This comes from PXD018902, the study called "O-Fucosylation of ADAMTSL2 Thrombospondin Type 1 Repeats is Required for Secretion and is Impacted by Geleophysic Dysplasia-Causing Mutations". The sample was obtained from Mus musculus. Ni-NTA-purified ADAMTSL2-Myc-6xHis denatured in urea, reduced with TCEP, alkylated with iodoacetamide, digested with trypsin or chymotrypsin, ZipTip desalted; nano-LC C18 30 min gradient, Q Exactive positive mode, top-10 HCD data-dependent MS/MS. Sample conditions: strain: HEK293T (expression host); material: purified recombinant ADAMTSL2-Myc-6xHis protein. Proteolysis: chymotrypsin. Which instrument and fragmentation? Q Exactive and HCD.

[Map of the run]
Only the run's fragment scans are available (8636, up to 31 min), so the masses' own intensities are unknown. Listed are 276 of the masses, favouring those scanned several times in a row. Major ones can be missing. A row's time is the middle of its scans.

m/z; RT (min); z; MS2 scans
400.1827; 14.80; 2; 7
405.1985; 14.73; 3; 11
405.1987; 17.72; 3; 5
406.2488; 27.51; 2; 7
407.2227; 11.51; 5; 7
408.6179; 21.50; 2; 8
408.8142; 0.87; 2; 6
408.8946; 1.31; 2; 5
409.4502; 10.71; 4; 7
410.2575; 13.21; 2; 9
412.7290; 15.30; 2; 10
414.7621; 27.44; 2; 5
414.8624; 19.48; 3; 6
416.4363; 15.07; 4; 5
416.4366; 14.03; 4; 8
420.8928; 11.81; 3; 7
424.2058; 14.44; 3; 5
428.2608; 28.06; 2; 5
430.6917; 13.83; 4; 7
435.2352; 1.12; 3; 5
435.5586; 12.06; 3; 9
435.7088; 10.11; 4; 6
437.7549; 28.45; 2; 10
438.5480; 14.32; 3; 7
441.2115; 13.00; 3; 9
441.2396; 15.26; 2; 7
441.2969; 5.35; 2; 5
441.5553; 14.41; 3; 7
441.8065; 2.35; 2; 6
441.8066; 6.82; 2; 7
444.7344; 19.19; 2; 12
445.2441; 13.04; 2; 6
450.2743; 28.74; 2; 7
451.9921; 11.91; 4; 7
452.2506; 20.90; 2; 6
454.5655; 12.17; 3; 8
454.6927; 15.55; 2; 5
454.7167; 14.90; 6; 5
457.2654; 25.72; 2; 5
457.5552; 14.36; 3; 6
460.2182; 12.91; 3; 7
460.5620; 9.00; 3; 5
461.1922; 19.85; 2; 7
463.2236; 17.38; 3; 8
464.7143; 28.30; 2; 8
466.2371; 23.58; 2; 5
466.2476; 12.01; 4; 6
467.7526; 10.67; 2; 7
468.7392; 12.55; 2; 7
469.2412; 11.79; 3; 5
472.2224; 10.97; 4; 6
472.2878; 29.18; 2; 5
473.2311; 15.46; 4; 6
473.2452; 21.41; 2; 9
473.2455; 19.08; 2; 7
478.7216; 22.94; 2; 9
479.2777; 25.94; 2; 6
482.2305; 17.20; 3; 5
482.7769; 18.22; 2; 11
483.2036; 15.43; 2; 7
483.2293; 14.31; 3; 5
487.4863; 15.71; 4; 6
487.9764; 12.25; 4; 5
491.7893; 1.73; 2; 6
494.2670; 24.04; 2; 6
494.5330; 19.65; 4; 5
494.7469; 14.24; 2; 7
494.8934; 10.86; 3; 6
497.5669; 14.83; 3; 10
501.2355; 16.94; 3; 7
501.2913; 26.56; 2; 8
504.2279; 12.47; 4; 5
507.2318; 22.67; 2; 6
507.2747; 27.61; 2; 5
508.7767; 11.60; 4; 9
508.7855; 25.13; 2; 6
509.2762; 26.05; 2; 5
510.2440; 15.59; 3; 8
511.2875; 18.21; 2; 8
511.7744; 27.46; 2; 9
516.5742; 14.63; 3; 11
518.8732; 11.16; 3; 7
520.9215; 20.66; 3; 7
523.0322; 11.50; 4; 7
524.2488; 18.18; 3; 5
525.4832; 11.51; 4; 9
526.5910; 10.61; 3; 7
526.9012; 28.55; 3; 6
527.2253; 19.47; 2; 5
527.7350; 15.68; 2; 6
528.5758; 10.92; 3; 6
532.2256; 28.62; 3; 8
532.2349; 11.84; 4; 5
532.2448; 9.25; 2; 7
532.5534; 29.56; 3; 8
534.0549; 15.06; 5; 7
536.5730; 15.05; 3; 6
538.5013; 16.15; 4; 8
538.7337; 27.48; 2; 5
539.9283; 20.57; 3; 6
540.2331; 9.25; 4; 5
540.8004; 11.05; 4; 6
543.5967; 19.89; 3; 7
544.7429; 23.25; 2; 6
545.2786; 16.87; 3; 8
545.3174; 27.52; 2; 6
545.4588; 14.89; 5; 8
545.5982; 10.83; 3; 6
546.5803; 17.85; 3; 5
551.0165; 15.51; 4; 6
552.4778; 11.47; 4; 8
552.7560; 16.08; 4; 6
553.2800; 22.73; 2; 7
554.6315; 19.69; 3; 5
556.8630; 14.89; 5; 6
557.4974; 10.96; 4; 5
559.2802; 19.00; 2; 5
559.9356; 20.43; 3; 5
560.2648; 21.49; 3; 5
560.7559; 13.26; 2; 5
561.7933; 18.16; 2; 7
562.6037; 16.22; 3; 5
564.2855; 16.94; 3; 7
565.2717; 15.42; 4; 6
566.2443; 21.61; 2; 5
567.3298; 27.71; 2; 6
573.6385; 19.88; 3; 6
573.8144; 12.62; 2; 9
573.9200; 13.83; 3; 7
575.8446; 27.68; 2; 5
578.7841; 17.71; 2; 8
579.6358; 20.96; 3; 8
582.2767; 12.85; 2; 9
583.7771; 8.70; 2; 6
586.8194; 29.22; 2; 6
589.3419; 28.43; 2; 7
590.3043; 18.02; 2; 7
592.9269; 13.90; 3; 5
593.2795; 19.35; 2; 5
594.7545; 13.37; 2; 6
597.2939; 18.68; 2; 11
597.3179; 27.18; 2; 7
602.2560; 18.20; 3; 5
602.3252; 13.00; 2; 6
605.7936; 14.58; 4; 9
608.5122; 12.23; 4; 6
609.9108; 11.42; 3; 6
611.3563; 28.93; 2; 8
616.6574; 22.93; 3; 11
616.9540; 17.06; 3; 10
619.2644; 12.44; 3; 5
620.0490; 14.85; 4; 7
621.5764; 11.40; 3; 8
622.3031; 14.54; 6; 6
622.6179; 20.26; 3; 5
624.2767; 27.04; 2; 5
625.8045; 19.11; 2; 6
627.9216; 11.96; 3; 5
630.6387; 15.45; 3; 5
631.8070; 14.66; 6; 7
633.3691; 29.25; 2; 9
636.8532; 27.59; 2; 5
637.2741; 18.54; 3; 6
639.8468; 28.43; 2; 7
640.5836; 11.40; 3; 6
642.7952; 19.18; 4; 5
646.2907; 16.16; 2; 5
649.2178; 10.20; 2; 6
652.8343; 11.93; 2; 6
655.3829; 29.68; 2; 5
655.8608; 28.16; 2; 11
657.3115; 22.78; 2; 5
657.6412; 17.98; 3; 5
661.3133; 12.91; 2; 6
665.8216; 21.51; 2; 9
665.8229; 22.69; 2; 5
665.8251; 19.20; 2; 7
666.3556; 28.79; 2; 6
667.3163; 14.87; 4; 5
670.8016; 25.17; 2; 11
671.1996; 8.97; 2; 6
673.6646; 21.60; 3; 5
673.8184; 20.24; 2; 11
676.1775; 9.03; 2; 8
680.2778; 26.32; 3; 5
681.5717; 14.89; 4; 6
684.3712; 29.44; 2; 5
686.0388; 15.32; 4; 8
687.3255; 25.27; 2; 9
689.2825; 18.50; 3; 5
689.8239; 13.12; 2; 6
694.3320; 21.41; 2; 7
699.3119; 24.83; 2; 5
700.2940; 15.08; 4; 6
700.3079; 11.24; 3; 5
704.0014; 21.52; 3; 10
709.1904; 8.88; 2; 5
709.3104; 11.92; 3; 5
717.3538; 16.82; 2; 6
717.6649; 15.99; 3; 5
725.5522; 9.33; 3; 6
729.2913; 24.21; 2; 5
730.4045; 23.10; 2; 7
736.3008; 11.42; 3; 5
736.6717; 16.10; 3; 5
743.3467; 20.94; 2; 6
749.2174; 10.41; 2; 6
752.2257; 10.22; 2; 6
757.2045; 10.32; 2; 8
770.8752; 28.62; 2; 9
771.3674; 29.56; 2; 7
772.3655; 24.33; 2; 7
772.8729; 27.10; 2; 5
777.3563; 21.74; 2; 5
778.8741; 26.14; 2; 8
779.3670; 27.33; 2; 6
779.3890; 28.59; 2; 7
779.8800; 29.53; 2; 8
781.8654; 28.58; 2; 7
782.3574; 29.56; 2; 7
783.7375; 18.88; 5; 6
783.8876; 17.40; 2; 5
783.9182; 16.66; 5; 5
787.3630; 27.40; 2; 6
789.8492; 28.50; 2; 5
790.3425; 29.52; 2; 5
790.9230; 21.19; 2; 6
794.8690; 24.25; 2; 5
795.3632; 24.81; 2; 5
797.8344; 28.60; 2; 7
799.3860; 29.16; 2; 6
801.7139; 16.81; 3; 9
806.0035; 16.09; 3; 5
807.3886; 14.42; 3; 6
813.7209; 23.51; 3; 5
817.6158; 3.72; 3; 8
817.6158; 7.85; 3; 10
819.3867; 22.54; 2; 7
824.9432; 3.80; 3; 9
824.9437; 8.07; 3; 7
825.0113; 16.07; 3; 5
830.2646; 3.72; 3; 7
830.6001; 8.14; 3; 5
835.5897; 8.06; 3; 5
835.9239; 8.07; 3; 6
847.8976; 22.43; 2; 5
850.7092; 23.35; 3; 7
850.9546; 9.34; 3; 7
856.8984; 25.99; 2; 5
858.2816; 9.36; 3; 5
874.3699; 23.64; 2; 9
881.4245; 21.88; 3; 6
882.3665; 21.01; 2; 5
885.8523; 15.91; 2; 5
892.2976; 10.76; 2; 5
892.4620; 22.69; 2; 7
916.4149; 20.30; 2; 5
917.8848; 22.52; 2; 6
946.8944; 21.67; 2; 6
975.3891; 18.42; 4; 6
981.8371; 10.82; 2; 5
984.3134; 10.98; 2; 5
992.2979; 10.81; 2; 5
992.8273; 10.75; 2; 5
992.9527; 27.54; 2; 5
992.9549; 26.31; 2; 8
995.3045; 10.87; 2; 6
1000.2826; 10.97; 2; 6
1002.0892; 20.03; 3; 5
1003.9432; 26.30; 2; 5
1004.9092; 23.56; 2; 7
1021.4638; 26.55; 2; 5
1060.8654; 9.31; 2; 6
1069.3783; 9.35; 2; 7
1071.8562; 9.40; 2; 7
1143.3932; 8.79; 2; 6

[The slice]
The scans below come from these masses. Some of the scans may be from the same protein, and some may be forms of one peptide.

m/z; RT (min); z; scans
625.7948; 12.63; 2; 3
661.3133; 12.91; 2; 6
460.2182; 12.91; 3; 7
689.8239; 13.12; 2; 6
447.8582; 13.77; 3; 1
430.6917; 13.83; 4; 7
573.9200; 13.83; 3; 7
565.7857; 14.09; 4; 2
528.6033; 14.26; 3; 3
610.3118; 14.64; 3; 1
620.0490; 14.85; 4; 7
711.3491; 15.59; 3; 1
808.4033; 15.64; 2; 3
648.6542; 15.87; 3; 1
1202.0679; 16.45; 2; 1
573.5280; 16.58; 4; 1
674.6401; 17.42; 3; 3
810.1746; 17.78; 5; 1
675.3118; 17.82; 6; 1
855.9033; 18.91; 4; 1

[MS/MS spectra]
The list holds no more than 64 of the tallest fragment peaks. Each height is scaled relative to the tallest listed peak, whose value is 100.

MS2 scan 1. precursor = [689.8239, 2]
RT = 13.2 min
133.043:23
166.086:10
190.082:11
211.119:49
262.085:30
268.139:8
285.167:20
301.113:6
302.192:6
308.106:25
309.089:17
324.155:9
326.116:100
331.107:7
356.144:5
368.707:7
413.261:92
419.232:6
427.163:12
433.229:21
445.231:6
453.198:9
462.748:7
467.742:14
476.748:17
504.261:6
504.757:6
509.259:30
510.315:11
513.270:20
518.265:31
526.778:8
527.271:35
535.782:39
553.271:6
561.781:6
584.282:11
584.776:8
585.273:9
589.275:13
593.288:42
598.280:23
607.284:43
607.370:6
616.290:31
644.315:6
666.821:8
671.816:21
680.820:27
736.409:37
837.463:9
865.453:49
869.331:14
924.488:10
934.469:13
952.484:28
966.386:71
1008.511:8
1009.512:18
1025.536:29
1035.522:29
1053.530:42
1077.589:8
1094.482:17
Peptide call: [Carbamidomethyl]-ARKPPEESTC[Carbamidomethyl]F
Conf.: more likely than not, 75%
Source protein: ADAMTS-like protein 2 (Adamtsl2, Q7TSK7), if the peptide is right
Ion assignments:
y1 166.09
y2 326.12
y3 427.16
y7 869.33
y8 966.39
y9 1094.48
b2 285.17
b3 413.26
b4 510.32
b5 607.37
b6 736.41
b6^2 368.71
b7 865.45
b7^2 433.23
b8 952.48
b8^2 476.75
b9 1053.53
b9^2 527.27
b10^2 607.28
y2-18 308.11
b2-17 268.14
b8-18 934.47
b8-18^2 467.74
b9-18 1035.52
b9-18^2 518.27
b10-18^2 598.28
a8 924.49
a9 1025.54
precursor-18^2 680.82
internal TC[Carbamidomethyl] 262.09
internal PPE 324.16
internal PEE 356.14
internal PPEE 453.20
C(cam) immonium 133.04

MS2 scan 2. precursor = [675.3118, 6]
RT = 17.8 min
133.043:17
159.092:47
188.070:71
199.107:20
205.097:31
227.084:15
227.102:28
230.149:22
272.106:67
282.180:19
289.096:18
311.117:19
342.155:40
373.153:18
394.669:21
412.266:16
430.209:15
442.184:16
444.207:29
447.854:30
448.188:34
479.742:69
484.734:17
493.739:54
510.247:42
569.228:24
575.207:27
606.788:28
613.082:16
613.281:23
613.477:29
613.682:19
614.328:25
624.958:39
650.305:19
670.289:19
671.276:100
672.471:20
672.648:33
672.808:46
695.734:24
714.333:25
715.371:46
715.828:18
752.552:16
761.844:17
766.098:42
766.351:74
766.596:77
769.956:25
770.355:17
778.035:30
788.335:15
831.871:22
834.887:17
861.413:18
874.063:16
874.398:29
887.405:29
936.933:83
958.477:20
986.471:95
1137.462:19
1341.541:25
Peptide call: C[Pyro-carbamidomethyl]KTSDGRVVPESQC[Carbamidomethyl]QTETKPLAIHPC[Carbamidomethyl]GDKNC[Carbamidomethyl]PAHW
Conf.: more likely than not, 75%
Source protein: ADAMTS-like protein 2 (Adamtsl2, Q7TSK7), if the peptide is right
Ion assignments:
y1 205.10
y2 342.16
y4 510.25
y11 1341.54
y11^2 671.28
y11^3 447.85
y14^2 831.87
y16^2 936.93
y16^3 624.96
y20^3 778.04
y22^3 874.06
b2 272.11
b3 373.15
b5 575.21
b7 788.34
b7^2 394.67
b8 887.41
b8^2 444.21
b9 986.47
b9^2 493.74
b11^2 606.79
b12^2 650.31
b13^2 714.33
b9-18^2 484.73
a9 958.48
precursor-17^6 672.47
internal PE-28 199.11
internal PE 227.10
internal KT 230.15
internal PLA 282.18
internal QC[Carbamidomethyl] 289.10
internal GRVV 412.27
C(cam) immonium 133.04
W immonium 159.09
y11^3 13C 448.19
y22^3 13C 874.40

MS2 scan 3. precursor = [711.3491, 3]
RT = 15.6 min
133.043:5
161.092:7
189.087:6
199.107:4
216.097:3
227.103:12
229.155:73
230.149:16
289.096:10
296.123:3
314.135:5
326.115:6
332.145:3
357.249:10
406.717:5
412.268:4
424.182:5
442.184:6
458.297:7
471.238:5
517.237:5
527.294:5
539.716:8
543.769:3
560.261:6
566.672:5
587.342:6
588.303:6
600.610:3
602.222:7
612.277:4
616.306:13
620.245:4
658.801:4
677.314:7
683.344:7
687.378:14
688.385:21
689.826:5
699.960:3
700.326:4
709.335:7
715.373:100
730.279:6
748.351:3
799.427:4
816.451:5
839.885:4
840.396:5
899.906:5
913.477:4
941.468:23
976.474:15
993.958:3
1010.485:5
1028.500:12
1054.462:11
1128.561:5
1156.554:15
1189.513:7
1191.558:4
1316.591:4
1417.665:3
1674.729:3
Peptide call: TSDGRVVPESQC[Carbamidomethyl]QTETKPL
Conf.: almost certain, 99%
Source protein: ADAMTS-like protein 2 (Adamtsl2, Q7TSK7)
Ion assignments:
y2 229.16
y3 357.25
y4 458.30
y5 587.34
y6 688.39
y7 816.45
y8 976.47
y10 1191.56
y12 1417.67
y12^2 709.34
b2 189.09
b5 517.24
b6 616.31
b7 715.37
b8^2 406.72
b9 941.47
b9^2 471.24
b10 1028.50
b11 1156.55
b12 1316.59
b12^2 658.80
b15 1674.73
y7-17 799.43
y9-18^2 543.77
y12-18^2 700.33
b10-18 1010.49
a2 161.09
a7 687.38
a9 913.48
a11 1128.56
internal PE-28 199.11
internal SQ 216.10
internal PE 227.10
internal TK 230.15
internal QC[Carbamidomethyl] 289.10
internal PES-18 296.12
internal PES 314.14
internal TET 332.15
internal GRVV 412.27
internal PESQC[Carbamidomethyl] 602.22
internal PESQC[Carbamidomethyl]Q 730.28
C(cam) immonium 133.04

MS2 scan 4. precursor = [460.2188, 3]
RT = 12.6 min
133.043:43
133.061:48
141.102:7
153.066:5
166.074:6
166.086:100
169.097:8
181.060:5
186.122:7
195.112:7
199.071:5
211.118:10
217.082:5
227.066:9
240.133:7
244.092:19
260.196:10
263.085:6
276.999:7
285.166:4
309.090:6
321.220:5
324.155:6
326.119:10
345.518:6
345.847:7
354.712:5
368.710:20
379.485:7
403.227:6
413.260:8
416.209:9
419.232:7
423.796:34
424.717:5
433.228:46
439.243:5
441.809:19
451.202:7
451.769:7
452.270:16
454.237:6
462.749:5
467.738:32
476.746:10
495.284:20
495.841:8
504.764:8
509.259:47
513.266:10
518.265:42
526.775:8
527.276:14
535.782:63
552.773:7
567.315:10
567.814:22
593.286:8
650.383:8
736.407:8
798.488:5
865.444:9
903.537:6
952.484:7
Peptide call: ARK[Carbamidomethyl]PPEESTC[Carbamidomethyl]F
Conf.: about even, 50%
Competing matches: [Carbamidomethyl]-ARKPPEESTC[Carbamidomethyl]F [less likely, 15%]
Source protein: ADAMTS-like protein 2 (Adamtsl2, Q7TSK7), if the peptide is right
Ion assignments, taking the likeliest candidate:
y1 166.09
y2 326.12
b3 413.26
b6 736.41
b6^2 368.71
b7 865.44
b7^2 433.23
b8 952.48
b8^2 476.75
b9^2 527.28
b2-17 211.12
b7-17^2 424.72
b8-18^2 467.74
b9-18^2 518.27
internal PPE 324.16
C(cam) immonium 133.04

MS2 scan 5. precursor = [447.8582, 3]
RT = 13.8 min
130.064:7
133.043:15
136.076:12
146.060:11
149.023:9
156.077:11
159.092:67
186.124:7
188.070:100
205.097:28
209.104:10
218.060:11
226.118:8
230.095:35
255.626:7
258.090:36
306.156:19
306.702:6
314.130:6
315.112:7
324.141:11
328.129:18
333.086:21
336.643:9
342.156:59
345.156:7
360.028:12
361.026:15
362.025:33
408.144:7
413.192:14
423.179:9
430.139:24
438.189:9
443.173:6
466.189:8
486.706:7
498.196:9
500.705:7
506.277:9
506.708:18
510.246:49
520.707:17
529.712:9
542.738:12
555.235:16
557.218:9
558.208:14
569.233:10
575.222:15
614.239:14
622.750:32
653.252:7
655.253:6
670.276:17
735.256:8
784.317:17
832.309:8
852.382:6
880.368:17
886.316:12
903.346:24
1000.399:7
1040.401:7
Peptide call: PC[Carbamidomethyl]GDKNC[Carbamidomethyl]PAHW
Conf.: highly likely, 90%
Source protein: ADAMTS-like protein 2 (Adamtsl2, Q7TSK7)
Ion assignments:
y1 205.10
y2 342.16
y3 413.19
y4 510.25
y4^2 255.63
y5 670.28
y6 784.32
y9^2 542.74
y10^2 622.75
b2 258.09
b3 315.11
b4 430.14
b6^2 336.64
b7 832.31
b9 1000.40
b9^2 500.71
b10^2 569.23
y10-17^2 614.24
b6-17 655.25
b6-17^2 328.13
b7-17^2 408.14
a2 230.10
internal AH 209.10
internal C[Carbamidomethyl]G 218.06
internal PAH 306.16
internal C[Carbamidomethyl]GD 333.09
internal NC[Carbamidomethyl]PA 443.17
internal C[Carbamidomethyl]PAH 466.19
C(cam) immonium 133.04
W immonium 159.09

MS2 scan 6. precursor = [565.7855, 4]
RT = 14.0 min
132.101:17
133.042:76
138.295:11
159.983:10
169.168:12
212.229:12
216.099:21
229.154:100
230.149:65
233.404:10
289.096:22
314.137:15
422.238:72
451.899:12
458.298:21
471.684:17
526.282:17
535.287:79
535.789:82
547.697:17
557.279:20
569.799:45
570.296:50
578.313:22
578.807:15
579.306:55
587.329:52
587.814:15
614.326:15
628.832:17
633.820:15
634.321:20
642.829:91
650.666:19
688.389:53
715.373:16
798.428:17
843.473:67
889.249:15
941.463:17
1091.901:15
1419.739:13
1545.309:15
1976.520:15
Relative to scan 3, the neutral mass is about 128.09 Da heavier. Shared peaks include scan 3's y2, y4, y5 and y6. Moved by the same mass, divided by the ion's charge: scan 3's b7 to 843.47 (b8 here), b9^2 to 535.29 (b10^2 here).
Peptide call: KTSDGRVVPESQC[Carbamidomethyl]QTETKPL
Conf.: almost certain, 99%
Source protein: ADAMTS-like protein 2 (Adamtsl2, Q7TSK7)
Ion assignments:
y1 132.10
y2 229.15
y4 458.30
y5 587.33
y6 688.39
b2 230.15
b8 843.47
b8^2 422.24
b10^2 535.29
b11^2 578.81
b12^2 642.83
y7-18 798.43
b10-18^2 526.28
b11-18^2 569.80
b11-17^2 570.30
b12-18^2 633.82
b12-17^2 634.32
internal SQ 216.10
internal QC[Carbamidomethyl] 289.10
internal PES 314.14
C(cam) immonium 133.04
b10^2 13C 535.79

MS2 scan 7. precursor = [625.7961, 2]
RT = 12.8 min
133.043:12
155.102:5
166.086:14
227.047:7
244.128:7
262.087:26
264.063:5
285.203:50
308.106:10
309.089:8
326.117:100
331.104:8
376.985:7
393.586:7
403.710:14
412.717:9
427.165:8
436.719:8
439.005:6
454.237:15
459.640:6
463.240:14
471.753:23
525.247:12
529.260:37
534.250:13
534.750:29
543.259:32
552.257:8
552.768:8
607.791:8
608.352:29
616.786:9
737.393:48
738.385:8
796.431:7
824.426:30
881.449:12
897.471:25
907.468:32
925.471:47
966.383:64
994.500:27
Peptide call: RKPPEESTC[Carbamidomethyl]F
Conf.: almost certain, 99%
Source protein: ADAMTS-like protein 2 (Adamtsl2, Q7TSK7)
Ion assignments:
y1 166.09
y2 326.12
y3 427.17
y8 966.38
b2 285.20
b5 608.35
b6 737.39
b7 824.43
b7^2 412.72
b8 925.47
b8^2 463.24
b9^2 543.26
y2-18 308.11
b7-18^2 403.71
b8-18 907.47
b8-18^2 454.24
b9-18^2 534.25
a7 796.43
precursor-18^2 616.79
internal TC[Carbamidomethyl] 262.09
C(cam) immonium 133.04

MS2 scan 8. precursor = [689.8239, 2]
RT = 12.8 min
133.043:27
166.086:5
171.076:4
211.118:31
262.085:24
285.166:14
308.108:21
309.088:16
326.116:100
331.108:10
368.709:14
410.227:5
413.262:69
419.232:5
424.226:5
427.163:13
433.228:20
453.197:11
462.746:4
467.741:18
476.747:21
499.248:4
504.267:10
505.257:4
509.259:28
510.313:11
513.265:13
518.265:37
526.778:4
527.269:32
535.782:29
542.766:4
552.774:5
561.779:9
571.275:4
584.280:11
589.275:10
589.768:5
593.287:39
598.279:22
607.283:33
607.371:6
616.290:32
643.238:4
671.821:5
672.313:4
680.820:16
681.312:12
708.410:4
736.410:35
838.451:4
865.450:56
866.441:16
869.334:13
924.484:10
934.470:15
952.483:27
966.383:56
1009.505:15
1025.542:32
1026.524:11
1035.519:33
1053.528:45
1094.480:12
Compared with scan 7, the neutral mass is about 128.06 Da heavier. The peaks in common include that scan's y1, y2, y3 and y8. Moved by the same mass, divided by the ion's charge: scan 7's b2 to 413.26 (b3 here), b5 to 736.41 (b6 here), b6 to 865.45 (b7 here), b7 to 952.48 (b8 here), b7^2 to 476.75 (b8^2 here).
Peptide call: [Carbamidomethyl]-ARKPPEESTC[Carbamidomethyl]F
Conf.: more likely than not, 70%
Source protein: ADAMTS-like protein 2 (Adamtsl2, Q7TSK7), if the peptide is right
Ion assignments:
y1 166.09
y2 326.12
y3 427.16
y5 643.24
y7 869.33
y8 966.38
y9 1094.48
b2 285.17
b3 413.26
b4 510.31
b5 607.37
b6 736.41
b6^2 368.71
b7 865.45
b7^2 433.23
b8 952.48
b8^2 476.75
b9 1053.53
b9^2 527.27
b10^2 607.28
y2-18 308.11
b7-18^2 424.23
b8-18 934.47
b8-18^2 467.74
b9-18 1035.52
b9-18^2 518.27
b10-18^2 598.28
a6 708.41
a8 924.48
a9 1025.54
precursor-18^2 680.82
precursor-17^2 681.31
internal TC[Carbamidomethyl] 262.09
internal PPEE 453.20
C(cam) immonium 133.04

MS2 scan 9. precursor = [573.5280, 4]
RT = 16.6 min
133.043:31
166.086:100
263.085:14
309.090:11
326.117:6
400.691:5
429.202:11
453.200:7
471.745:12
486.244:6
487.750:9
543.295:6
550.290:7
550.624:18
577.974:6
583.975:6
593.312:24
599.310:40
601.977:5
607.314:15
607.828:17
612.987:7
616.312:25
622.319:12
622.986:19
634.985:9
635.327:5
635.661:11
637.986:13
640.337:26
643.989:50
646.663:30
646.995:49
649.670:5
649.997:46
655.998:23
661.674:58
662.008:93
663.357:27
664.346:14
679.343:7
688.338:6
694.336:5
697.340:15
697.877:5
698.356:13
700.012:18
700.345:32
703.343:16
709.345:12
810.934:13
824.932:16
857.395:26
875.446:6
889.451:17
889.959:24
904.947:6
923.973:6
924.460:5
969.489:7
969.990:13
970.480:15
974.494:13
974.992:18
Peptide call: IRSGPEC[Carbamidomethyl]GLARKPPEESTC[Carbamidomethyl]F
Conf.: almost certain, 99%
Source protein: ADAMTS-like protein 2 (Adamtsl2, Q7TSK7)
Ion assignments:
y1 166.09
y2 326.12
b6 640.34
b7^2 400.69
b8 857.40
b8^2 429.20
b9 970.48
b11^2 599.31
b12^2 663.36
b15^2 824.93
b15^3 550.29
b16^2 889.45
b16^3 593.31
b17^3 622.32
b18^3 656.00
b19^3 709.35
b17-18^2 923.97
b17-17^2 924.46
b18-18^2 974.49
b18-17^2 974.99
internal PPEE 453.20
C(cam) immonium 133.04
b16^2 13C 889.96

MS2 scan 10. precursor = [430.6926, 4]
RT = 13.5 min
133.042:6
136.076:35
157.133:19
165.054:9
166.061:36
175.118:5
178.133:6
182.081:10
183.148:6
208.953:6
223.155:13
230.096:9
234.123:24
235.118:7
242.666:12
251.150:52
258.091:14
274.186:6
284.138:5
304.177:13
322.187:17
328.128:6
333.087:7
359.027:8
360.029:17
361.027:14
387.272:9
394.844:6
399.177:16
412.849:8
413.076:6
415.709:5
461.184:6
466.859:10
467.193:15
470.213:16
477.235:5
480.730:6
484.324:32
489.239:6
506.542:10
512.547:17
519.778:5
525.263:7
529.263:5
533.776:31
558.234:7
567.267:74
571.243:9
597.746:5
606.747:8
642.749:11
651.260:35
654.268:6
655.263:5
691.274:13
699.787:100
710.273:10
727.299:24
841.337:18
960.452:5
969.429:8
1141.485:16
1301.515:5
Peptide call: AIHPC[Carbamidomethyl]GDKNC[Carbamidomethyl]PAH[Carbamidomethyl]W
Conf.: more likely than not, 75%
Source protein: ADAMTS-like protein 2 (Adamtsl2, Q7TSK7), if the peptide is right
Ion assignments:
y2 399.18
y3 470.21
y4 567.27
y4^2 284.14
y5 727.30
y6 841.34
y7 969.43
y9 1141.49
y9^2 571.24
y10 1301.52
y10^2 651.26
y11^2 699.79
y11^3 466.86
y12^3 512.55
b3 322.19
y10-17^2 642.75
y11-17^2 691.27
b3-18 304.18
a2 157.13
internal IH-28 223.16
internal PC[Carbamidomethyl]-28 230.10
internal HP 235.12
internal IH 251.15
internal PC[Carbamidomethyl] 258.09
internal C[Carbamidomethyl]GD 333.09
internal C[Carbamidomethyl]GDK 461.18
internal PC[Carbamidomethyl]GDK 558.23
C(cam) immonium 133.04
y11^3 13C 467.19

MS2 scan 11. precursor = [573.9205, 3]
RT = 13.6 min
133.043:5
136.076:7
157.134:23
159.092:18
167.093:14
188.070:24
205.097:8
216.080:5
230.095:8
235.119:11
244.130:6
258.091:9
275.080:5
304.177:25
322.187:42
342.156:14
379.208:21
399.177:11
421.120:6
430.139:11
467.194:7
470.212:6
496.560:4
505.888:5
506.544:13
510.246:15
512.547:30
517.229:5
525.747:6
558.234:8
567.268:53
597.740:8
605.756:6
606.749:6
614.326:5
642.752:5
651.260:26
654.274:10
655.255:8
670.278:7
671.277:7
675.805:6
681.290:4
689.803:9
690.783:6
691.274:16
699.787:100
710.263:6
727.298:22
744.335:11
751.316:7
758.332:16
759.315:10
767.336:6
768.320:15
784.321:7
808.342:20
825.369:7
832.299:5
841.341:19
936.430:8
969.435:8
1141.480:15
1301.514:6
Relative to scan 5, the neutral mass is about 378.19 Da heavier. The peaks in common include scan 5's y1, y2, y4, y5 and y6. Shifted by that mass, divided by the ion's charge: scan 5's b6^2 to 525.75 (b9^2 here), b9^2 to 689.80 (b12^2 here), b10^2 to 758.33 (b13^2 here).
Peptide call: AIHPC[Carbamidomethyl]GDK[Carbamidomethyl]NC[Carbamidomethyl]PAHW
Conf.: more likely than not, 65%
Competing matches: AIHPC[Carbamidomethyl]GD[Carbamidomethyl]KNC[Carbamidomethyl]PAHW [less likely, 5%]
Source protein: ADAMTS-like protein 2 (Adamtsl2, Q7TSK7), if the peptide is right
Ion assignments, taking the likeliest candidate:
y1 205.10
y2 342.16
y4 510.25
y5 670.28
y6 784.32
y7 969.44
y9 1141.48
y10 1301.51
y10^2 651.26
y11^2 699.79
y12^2 768.32
y12^3 512.55
b3 322.19
b7 751.32
b8 936.43
b9^2 525.75
b10^2 605.76
b12^2 689.80
b13^2 758.33
y10-17^2 642.75
y11-18^2 690.78
y11-17^2 691.27
y12-18^2 759.32
b3-18 304.18
b9-17^2 517.23
b12-17^2 681.29
a2 157.13
internal PC[Carbamidomethyl]-28 230.10
internal HP 235.12
internal PC[Carbamidomethyl] 258.09
internal NC[Carbamidomethyl] 275.08
internal PC[Carbamidomethyl]GD 430.14
C(cam) immonium 133.04
W immonium 159.09

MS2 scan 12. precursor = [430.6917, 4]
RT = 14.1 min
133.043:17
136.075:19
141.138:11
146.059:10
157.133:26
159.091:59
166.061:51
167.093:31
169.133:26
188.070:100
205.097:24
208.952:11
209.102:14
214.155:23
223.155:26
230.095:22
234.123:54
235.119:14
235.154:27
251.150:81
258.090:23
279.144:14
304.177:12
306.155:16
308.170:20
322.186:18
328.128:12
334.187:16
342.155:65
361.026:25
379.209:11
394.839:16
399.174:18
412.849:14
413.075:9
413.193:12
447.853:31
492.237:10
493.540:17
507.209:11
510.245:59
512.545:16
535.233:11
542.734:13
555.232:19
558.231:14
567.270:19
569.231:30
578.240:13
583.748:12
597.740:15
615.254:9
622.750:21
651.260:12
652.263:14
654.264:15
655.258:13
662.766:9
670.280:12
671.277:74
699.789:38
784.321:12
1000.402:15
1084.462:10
Peptide call: [Carbamidomethyl]-AIHPC[Carbamidomethyl]GDKNC[Carbamidomethyl]PAHW
Conf.: about even, 50%
Competing matches: AIH[Carbamidomethyl]PC[Carbamidomethyl]GDKNC[Carbamidomethyl]PAHW [less likely, 20%]
Source protein: ADAMTS-like protein 2 (Adamtsl2, Q7TSK7), if the peptide is right
Ion assignments, taking the likeliest candidate:
y1 205.10
y2 342.16
y3 413.19
y4 510.25
y5 670.28
y6 784.32
y9 1084.46
y9^2 542.73
y10^2 622.75
y11^2 671.28
y11^3 447.85
y12^3 493.54
b3 379.21
y4-18 492.24
y11-17^2 662.77
a2 214.16
internal PAH 306.16
internal PC[Carbamidomethyl]GDK 558.23
C(cam) immonium 133.04
W immonium 159.09

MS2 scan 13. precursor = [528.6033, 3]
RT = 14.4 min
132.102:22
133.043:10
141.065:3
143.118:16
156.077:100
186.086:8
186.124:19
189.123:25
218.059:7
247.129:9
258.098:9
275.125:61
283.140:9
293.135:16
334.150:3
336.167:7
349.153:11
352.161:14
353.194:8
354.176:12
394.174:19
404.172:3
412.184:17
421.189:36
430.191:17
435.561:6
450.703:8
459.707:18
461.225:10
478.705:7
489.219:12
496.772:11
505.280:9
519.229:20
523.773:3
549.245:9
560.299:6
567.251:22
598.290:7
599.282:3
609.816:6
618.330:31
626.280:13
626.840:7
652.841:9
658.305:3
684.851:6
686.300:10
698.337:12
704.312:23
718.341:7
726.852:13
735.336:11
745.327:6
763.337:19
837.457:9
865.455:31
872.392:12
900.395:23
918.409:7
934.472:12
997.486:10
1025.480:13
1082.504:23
Peptide call: ANGKPQIRSGPEC[Carbamidomethyl]GL
Conf.: highly likely, 90%
Source protein: ADAMTS-like protein 2 (Adamtsl2, Q7TSK7)
Ion assignments:
y1 132.10
y2 189.12
y3 349.15
b2 186.09
b10^2 505.28
b12^2 618.33
b13^2 698.34
b14^2 726.85
y11-18^2 598.29
b4-18 353.19
b4-17 354.18
b10-17^2 496.77
b12-17^2 609.82
b14-17^2 718.34
C(cam) immonium 133.04

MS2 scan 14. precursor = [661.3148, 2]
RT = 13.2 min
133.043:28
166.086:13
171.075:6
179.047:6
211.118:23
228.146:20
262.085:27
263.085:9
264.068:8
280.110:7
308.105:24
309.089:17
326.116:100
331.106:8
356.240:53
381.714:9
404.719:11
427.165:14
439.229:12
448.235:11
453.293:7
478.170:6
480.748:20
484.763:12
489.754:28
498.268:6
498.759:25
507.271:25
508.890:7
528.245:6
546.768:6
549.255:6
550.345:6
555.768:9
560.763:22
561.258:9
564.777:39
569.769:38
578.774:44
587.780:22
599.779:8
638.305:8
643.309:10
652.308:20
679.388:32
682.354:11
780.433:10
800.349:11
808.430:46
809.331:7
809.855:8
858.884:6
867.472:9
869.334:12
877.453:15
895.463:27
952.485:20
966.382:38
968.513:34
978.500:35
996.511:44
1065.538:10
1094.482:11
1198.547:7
Compared with scan 7, this peptide measures about 71.04 Da heavier. The peaks in common include that scan's y1, y2, y3 and y8. Moved by the same mass, divided by the ion's charge: scan 7's b2 to 356.24 (b3 here), b5 to 679.39 (b6 here), b6 to 808.43 (b7 here), b7 to 895.46 (b8 here), b7^2 to 448.24 (b8^2 here).
Peptide call: ARKPPEESTC[Carbamidomethyl]F
Conf.: almost certain, 99%
Source protein: ADAMTS-like protein 2 (Adamtsl2, Q7TSK7)
Ion assignments:
y1 166.09
y2 326.12
y3 427.17
y7 869.33
y8 966.38
y9 1094.48
b2 228.15
b3 356.24
b4 453.29
b5 550.35
b6 679.39
b7 808.43
b7^2 404.72
b8 895.46
b8^2 448.24
b9 996.51
b9^2 498.76
b10^2 578.77
y2-18 308.11
b2-17 211.12
b8-18 877.45
b8-18^2 439.23
b9-18 978.50
b9-18^2 489.75
b10-18^2 569.77
a7 780.43
a8 867.47
a9 968.51
precursor-18^2 652.31
internal TC[Carbamidomethyl] 262.09
C(cam) immonium 133.04

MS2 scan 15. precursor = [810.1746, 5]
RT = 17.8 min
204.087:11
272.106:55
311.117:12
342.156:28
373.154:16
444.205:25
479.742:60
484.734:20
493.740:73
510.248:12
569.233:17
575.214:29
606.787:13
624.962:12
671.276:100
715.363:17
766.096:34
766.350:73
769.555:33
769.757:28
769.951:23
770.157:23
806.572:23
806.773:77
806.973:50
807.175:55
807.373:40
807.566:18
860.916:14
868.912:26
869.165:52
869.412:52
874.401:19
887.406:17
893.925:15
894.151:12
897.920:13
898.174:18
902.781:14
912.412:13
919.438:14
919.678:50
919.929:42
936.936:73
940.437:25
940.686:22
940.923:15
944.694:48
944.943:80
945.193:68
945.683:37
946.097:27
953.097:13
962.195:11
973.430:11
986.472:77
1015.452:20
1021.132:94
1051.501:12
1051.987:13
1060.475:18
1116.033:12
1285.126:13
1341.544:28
Peptide call: C[Pyro-carbamidomethyl]KTSDGRVVPESQC[Carbamidomethyl]QTETKPLAIHPC[Carbamidomethyl]GDKNC[Carbamidomethyl]PAHW
Conf.: about even, 40%
Source protein: ADAMTS-like protein 2 (Adamtsl2, Q7TSK7), if the peptide is right
Ion assignments:
y2 342.16
y4 510.25
y7 912.41
y11 1341.54
y11^2 671.28
y16^2 936.94
y16^3 624.96
y18^2 1051.50
y19^2 1116.03
y26^3 1021.13
b2 272.11
b3 373.15
b5 575.21
b8 887.41
b8^2 444.21
b9 986.47
b9^2 493.74
b11^2 606.79
b17^2 973.43
b23^2 1285.13
b24^3 902.78
b9-18^2 484.73
precursor-18^5 806.57
precursor-17^5 806.77
precursor-17^5 13C 806.97
precursor-17^5 13C2 807.18
precursor-17^5 13C3 807.37

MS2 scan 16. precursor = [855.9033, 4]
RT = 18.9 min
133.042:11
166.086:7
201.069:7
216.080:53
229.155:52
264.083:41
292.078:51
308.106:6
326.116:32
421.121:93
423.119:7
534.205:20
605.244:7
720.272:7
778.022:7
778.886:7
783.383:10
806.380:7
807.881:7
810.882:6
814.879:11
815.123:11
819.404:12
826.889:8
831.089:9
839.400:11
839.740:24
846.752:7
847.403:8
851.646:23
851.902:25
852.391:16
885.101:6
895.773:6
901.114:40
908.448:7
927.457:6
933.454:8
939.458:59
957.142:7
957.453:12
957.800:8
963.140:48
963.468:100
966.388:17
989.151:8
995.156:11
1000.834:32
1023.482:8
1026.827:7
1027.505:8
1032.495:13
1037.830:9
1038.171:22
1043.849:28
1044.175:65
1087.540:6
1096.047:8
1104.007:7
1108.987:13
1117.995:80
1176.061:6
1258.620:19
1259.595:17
Compared with scan 9, the neutral mass is about 1129.50 Da heavier. Recurring here: that scan's y1 and y2. Shifted by that mass, divided by the ion's charge: scan 9's b18^3 to 1032.50 (b28^3 here).
Peptide call: C[Carbamidomethyl]MELAN[Deamidated]GKPQIRSGPEC[Carbamidomethyl]GLARKPPEESTC[Carbamidomethyl]F
Conf.: about even, 60%
Competing matches: C[Carbamidomethyl]MELANGKPQIRSGPEC[Carbamidomethyl]GLARKPPEESTC[Carbamidomethyl]F with an M+1 precursor [less likely, 25%]
Source protein: ADAMTS-like protein 2 (Adamtsl2, Q7TSK7)
Ion assignments, taking the likeliest candidate:
y1 166.09
y2 326.12
y8 966.39
y22^2 1258.62
y22^3 839.40
y24^3 901.11
y25^3 939.46
y26^3 963.14
y27^3 1000.83
y28^3 1043.85
y29^3 1087.54
b2 292.08
b3 421.12
b4 534.21
b5 605.24
b6 720.27
b28^3 1032.50
y2-18 308.11
a1 133.04
a2 264.08
precursor-17^4 851.65
y22^3 13C 839.74
precursor-17^4 13C 851.90
y26^3 13C 963.47
y28^3 13C 1044.18

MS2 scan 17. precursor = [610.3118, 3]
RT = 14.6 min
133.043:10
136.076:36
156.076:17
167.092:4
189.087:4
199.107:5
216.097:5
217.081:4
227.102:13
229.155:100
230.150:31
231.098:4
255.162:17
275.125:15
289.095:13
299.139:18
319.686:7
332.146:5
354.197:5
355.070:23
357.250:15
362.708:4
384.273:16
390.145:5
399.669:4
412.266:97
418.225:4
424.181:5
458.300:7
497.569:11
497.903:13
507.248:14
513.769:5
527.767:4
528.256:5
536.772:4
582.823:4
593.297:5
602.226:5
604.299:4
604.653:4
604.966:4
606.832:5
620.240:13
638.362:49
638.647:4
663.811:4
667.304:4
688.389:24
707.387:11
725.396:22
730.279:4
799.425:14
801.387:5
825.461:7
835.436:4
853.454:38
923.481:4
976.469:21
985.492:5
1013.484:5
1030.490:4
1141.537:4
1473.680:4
Relative to scan 3, this peptide measures about 303.11 Da lighter. The peaks in common include that scan's y2, y3, y4, y6 and y8. Moved by the same mass, divided by the ion's charge: that scan's b7 to 412.27 (b4 here), b8^2 to 255.16 (b5^2 here), b9 to 638.36 (b6 here), b9^2 to 319.69 (b6^2 here), b10 to 725.40 (b7 here).
Peptide call: GRVVPESQC[Carbamidomethyl]QTETKPL
Conf.: almost certain, 99%
Source protein: ADAMTS-like protein 2 (Adamtsl2, Q7TSK7)
Ion assignments:
y2 229.16
y3 357.25
y4 458.30
y6 688.39
y8 976.47
b4 412.27
b5^2 255.16
b6 638.36
b6^2 319.69
b7 725.40
b8 853.45
b9 1013.48
b9^2 507.25
b10 1141.54
y7-17 799.43
b7-18 707.39
b7-18^2 354.20
b8-18 835.44
b8-18^2 418.23
a4 384.27
a8 825.46
a9 985.49
internal ES-28 189.09
internal PE-28 199.11
internal SQ 216.10
internal ES 217.08
internal PE 227.10
internal TK 230.15
internal TE 231.10
internal QC[Carbamidomethyl] 289.10
internal TET 332.15
internal C[Carbamidomethyl]QT 390.15
internal PESQC[Carbamidomethyl] 602.23
internal PESQC[Carbamidomethyl]Q 730.28
C(cam) immonium 133.04

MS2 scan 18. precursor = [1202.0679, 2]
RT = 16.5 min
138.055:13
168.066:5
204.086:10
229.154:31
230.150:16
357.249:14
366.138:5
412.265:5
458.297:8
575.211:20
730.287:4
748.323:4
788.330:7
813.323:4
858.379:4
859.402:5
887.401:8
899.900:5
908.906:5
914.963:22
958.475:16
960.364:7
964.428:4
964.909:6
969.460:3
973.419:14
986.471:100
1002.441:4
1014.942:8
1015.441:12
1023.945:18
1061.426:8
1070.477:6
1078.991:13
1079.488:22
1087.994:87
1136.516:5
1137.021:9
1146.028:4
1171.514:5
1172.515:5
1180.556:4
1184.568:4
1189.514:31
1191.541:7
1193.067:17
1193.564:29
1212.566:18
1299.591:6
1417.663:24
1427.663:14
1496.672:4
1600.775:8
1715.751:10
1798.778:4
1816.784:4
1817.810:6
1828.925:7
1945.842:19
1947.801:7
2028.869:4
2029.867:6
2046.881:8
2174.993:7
Compared with scan 6, this peptide measures about 143.01 Da heavier. The peaks in common include that scan's y2 and y4. Moved by the same mass: that scan's b8 to 986.47 (b9 here).
Peptide call: C[Pyro-carbamidomethyl]KTSDGRVVPESQC[Carbamidomethyl]QTETKPL
Conf.: more likely than not, 70%
Source protein: ADAMTS-like protein 2 (Adamtsl2, Q7TSK7), if the peptide is right
Ion assignments:
y2 229.15
y3 357.25
y4 458.30
y12 1417.66
y16 1828.93
y16^2 914.96
b5 575.21
b7 788.33
b8 887.40
b9 986.47
b11 1212.57
b12 1299.59
b13 1427.66
b15 1715.75
b15^2 858.38
b16 1816.78
b16^2 908.91
b17 1945.84
b17^2 973.42
b18 2046.88
b18^2 1023.95
b19 2174.99
b19^2 1087.99
b20^2 1136.52
y8-18 958.48
b9-17 969.46
b16-18 1798.78
b16-18^2 899.90
b17-18^2 964.43
b17-17^2 964.91
b18-18 2028.87
b18-17 2029.87
b18-18^2 1014.94
b18-17^2 1015.44
b19-18^2 1078.99
b19-17^2 1079.49
a8 859.40
a11 1184.57
precursor-18^2 1193.07
precursor-17^2 1193.56
internal KT 230.15
internal GRVV 412.27
b20^2 13C 1137.02

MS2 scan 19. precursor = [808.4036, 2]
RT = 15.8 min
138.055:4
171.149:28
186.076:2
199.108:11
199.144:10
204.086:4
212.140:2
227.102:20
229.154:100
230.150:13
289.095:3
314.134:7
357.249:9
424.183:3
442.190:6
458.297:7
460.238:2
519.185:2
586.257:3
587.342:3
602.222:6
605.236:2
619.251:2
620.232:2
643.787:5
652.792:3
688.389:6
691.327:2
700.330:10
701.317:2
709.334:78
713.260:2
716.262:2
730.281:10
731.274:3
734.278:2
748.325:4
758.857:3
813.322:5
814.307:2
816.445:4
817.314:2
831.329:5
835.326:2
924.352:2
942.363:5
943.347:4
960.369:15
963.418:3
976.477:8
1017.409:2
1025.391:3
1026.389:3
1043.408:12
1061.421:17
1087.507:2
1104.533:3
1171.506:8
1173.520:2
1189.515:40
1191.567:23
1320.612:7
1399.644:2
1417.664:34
Compared with scan 17, this peptide measures about 213.12 Da lighter. Recurring here: scan 17's y2, y3, y4, y6 and y8. Shifted by that mass: scan 17's b4 to 199.14 (b2 here).
Peptide call: VVPESQC[Carbamidomethyl]QTETKPL
Conf.: almost certain, 99%
Source protein: ADAMTS-like protein 2 (Adamtsl2, Q7TSK7)
Ion assignments:
y2 229.15
y3 357.25
y4 458.30
y5 587.34
y6 688.39
y7 816.45
y8 976.48
y9 1104.53
y10 1191.57
y11 1320.61
y12 1417.66
y12^2 709.33
b2 199.14
y9-17 1087.51
y12-18 1399.64
y12-18^2 700.33
a2 171.15
internal PE-28 199.11
internal TK-18 212.14
internal PE 227.10
internal TK 230.15
internal QC[Carbamidomethyl] 289.10
internal PES 314.13
internal PESQ 442.19
internal TETK 460.24
internal C[Carbamidomethyl]QTE 519.19
internal PESQC[Carbamidomethyl] 602.22
internal PESQC[Carbamidomethyl]Q 730.28

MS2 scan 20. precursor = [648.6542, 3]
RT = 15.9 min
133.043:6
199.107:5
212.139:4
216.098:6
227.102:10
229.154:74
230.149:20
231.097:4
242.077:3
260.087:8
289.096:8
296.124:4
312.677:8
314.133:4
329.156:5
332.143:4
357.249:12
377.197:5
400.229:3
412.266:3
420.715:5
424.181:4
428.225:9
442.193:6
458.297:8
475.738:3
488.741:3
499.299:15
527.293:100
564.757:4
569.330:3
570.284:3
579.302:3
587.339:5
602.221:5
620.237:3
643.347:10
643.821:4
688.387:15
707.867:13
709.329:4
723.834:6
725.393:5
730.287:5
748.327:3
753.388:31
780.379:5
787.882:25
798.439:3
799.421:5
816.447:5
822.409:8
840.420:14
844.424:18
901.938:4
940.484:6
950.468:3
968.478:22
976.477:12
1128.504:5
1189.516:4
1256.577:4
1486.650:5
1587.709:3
Compared with scan 17, the neutral mass is about 115.03 Da heavier. The peaks in common include that scan's y2, y3, y4, y6 and y8. Moved by the same mass, divided by the ion's charge: that scan's b4 to 527.29 (b5 here), b5^2 to 312.68 (b6^2 here), b6 to 753.39 (b7 here), b6^2 to 377.20 (b7^2 here), b7 to 840.42 (b8 here).
Peptide call: DGRVVPESQC[Carbamidomethyl]QTETKPL
Conf.: almost certain, 99%
Source protein: ADAMTS-like protein 2 (Adamtsl2, Q7TSK7)
Ion assignments:
y2 229.15
y3 357.25
y4 458.30
y5 587.34
y6 688.39
y7 816.45
y8 976.48
y8^2 488.74
y12^2 709.33
b3 329.16
b4 428.23
b5 527.29
b6^2 312.68
b7 753.39
b7^2 377.20
b8 840.42
b8^2 420.72
b9 968.48
b10 1128.50
b10^2 564.76
b11 1256.58
b13 1486.65
b14 1587.71
y5-18 569.33
y7-18 798.44
y7-17 799.42
b8-18 822.41
b9-18 950.47
b9-18^2 475.74
a4 400.23
a5 499.30
a7 725.39
a9 940.48
internal PE-28 199.11
internal TK-18 212.14
internal SQ 216.10
internal PE 227.10
internal TK 230.15
internal TE 231.10
internal QC[Carbamidomethyl] 289.10
internal PES-18 296.12
internal PES 314.13
internal TET 332.14
internal GRVV 412.27
internal PESQ 442.19
internal PESQC[Carbamidomethyl] 602.22
C(cam) immonium 133.04

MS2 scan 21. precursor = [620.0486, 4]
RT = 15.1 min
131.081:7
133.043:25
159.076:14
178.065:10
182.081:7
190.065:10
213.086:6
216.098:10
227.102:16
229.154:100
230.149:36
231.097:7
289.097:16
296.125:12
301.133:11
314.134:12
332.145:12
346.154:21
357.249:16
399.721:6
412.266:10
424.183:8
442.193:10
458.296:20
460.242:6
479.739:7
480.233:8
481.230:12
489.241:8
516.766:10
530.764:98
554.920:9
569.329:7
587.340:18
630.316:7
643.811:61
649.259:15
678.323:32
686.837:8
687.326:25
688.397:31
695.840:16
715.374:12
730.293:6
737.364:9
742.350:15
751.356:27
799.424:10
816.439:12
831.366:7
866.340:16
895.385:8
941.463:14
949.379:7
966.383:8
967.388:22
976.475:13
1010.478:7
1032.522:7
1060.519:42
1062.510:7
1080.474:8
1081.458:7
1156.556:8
Peptide call: [Carbamidomethyl]-C[Carbamidomethyl]KTSDGRVVPESQC[Carbamidomethyl]QTETKPL
Conf.: about even, 40%
Competing matches: C[Carbamidomethyl]K[Carbamidomethyl]TSDGRVVPESQC[Carbamidomethyl]QTETKPL [less likely, 35%]
Source protein: ADAMTS-like protein 2 (Adamtsl2, Q7TSK7), if the peptide is right
Ion assignments, taking the likeliest candidate:
y2 229.15
y3 357.25
y4 458.30
y5 587.34
y7 816.44
y8 976.48
b2 346.15
b5 649.26
b8^2 481.23
b9 1060.52
b9^2 530.76
b11^2 643.81
b12^2 687.33
b13^2 751.36
b14^2 831.37
y5-18 569.33
y7-17 799.42
y7-18^2 399.72
y8-18^2 479.74
y8-17^2 480.23
b12-18^2 678.32
b13-18^2 742.35
a1 190.07
a9 1032.52
internal TE-18 213.09
internal SQ 216.10
internal PE 227.10
internal KT 230.15
internal TE 231.10
internal QC[Carbamidomethyl] 289.10
internal PES-18 296.13
internal PES 314.13
internal TET 332.15
internal GRVV 412.27
internal PESQ 442.19
internal TETK 460.24
C(cam) immonium 133.04

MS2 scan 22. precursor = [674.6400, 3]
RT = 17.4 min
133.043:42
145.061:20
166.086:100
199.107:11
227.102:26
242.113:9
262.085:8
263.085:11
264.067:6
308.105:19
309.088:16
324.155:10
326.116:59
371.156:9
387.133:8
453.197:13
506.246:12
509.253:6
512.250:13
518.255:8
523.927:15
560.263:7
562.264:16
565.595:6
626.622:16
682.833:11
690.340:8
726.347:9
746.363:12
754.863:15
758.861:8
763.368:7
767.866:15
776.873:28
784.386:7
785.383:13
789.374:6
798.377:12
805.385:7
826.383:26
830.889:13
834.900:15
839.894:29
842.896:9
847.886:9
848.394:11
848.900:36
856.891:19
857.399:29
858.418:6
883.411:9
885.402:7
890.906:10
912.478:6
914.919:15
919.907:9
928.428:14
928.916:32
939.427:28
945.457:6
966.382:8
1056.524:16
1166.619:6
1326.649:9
Against scan 9, this peptide measures about 269.18 Da lighter. The peaks in common include scan 9's y1 and y2. Shifted by that mass, divided by the ion's charge: that scan's b6 to 371.16 (b4 here), b15^2 to 690.34 (b13^2 here), b16^2 to 754.86 (b14^2 here).
Peptide call: SGPEC[Carbamidomethyl]GLARKPPEESTC[Carbamidomethyl]F
Conf.: almost certain, 99%
Source protein: ADAMTS-like protein 2 (Adamtsl2, Q7TSK7)
Ion assignments:
y1 166.09
y2 326.12
y8 966.38
y13^2 746.36
y14^2 826.38
y15^2 890.91
y16^2 939.43
y16^3 626.62
b2 145.06
b3 242.11
b4 371.16
b9 928.43
b10 1056.52
b13^2 690.34
b14^2 754.86
b15^2 798.38
b16^2 848.90
b17^2 928.92
y2-18 308.11
b15-18^2 789.37
b16-18^2 839.89
b17-18^2 919.91
internal PE-28 199.11
internal PE 227.10
internal TC[Carbamidomethyl] 262.09
internal PPE 324.16
internal PEC[Carbamidomethyl] 387.13
internal PPEE 453.20
C(cam) immonium 133.04

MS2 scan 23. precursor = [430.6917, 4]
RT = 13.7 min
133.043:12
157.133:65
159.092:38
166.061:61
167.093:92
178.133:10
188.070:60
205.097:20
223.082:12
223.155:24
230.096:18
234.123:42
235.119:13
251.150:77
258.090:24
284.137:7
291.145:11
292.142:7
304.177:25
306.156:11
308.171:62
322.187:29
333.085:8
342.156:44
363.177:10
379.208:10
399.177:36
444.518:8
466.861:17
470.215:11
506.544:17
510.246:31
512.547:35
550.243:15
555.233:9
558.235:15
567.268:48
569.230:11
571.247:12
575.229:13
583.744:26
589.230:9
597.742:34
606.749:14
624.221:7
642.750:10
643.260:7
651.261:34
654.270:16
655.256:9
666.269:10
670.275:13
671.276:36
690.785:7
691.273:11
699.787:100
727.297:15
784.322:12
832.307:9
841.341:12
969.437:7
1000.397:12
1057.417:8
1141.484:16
Peptide call: no reliable match

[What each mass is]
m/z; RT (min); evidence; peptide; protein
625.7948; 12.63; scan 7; RKPPEESTC[Carbamidomethyl]F; Adamtsl2
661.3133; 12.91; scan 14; ARKPPEESTC[Carbamidomethyl]F; Adamtsl2
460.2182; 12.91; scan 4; ARK[Carbamidomethyl]PPEESTC[Carbamidomethyl]F (uncertain); Adamtsl2, if the peptide is right
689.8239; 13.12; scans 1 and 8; [Carbamidomethyl]-ARKPPEESTC[Carbamidomethyl]F (uncertain); Adamtsl2, if the peptide is right
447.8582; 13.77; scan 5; PC[Carbamidomethyl]GDKNC[Carbamidomethyl]PAHW; Adamtsl2
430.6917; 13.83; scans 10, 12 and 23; AIHPC[Carbamidomethyl]GDKNC[Carbamidomethyl]PAH[Carbamidomethyl]W (uncertain); Adamtsl2, if the peptide is right
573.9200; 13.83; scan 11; AIHPC[Carbamidomethyl]GDK[Carbamidomethyl]NC[Carbamidomethyl]PAHW (uncertain); Adamtsl2, if the peptide is right
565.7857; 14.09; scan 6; KTSDGRVVPESQC[Carbamidomethyl]QTETKPL; Adamtsl2
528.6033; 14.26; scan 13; ANGKPQIRSGPEC[Carbamidomethyl]GL; Adamtsl2
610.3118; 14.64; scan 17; GRVVPESQC[Carbamidomethyl]QTETKPL; Adamtsl2
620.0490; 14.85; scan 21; [Carbamidomethyl]-C[Carbamidomethyl]KTSDGRVVPESQC[Carbamidomethyl]QTETKPL (only a guess); Adamtsl2, if the peptide is right
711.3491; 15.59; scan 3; TSDGRVVPESQC[Carbamidomethyl]QTETKPL; Adamtsl2
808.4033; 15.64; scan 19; VVPESQC[Carbamidomethyl]QTETKPL; Adamtsl2
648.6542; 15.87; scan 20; DGRVVPESQC[Carbamidomethyl]QTETKPL; Adamtsl2
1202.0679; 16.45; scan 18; C[Pyro-carbamidomethyl]KTSDGRVVPESQC[Carbamidomethyl]QTETKPL (uncertain); Adamtsl2, if the peptide is right
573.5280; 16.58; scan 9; IRSGPEC[Carbamidomethyl]GLARKPPEESTC[Carbamidomethyl]F; Adamtsl2
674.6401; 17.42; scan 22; SGPEC[Carbamidomethyl]GLARKPPEESTC[Carbamidomethyl]F; Adamtsl2
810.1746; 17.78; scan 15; C[Pyro-carbamidomethyl]KTSDGRVVPESQC[Carbamidomethyl]QTETKPLAIHPC[Carbamidomethyl]GDKNC[Carbamidomethyl]PAHW (only a guess); Adamtsl2, if the peptide is right
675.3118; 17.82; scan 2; C[Pyro-carbamidomethyl]KTSDGRVVPESQC[Carbamidomethyl]QTETKPLAIHPC[Carbamidomethyl]GDKNC[Carbamidomethyl]PAHW (uncertain); Adamtsl2, if the peptide is right
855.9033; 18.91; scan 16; C[Carbamidomethyl]MELAN[Deamidated]GKPQIRSGPEC[Carbamidomethyl]GLARKPPEESTC[Carbamidomethyl]F (uncertain); Adamtsl2

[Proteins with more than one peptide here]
- Scans 3, 5, 6, 7, 9, 13, 14, 16, 17, 19, 20 and 22: 12 peptides of ADAMTS-like protein 2 (Adamtsl2, Q7TSK7). These scans cover residues 771-790, 794-804 and 827-856 of its 957 residues. Scans 1, 2, 4, 8, 10, 11, 12, 15, 18 and 21 may belong here too.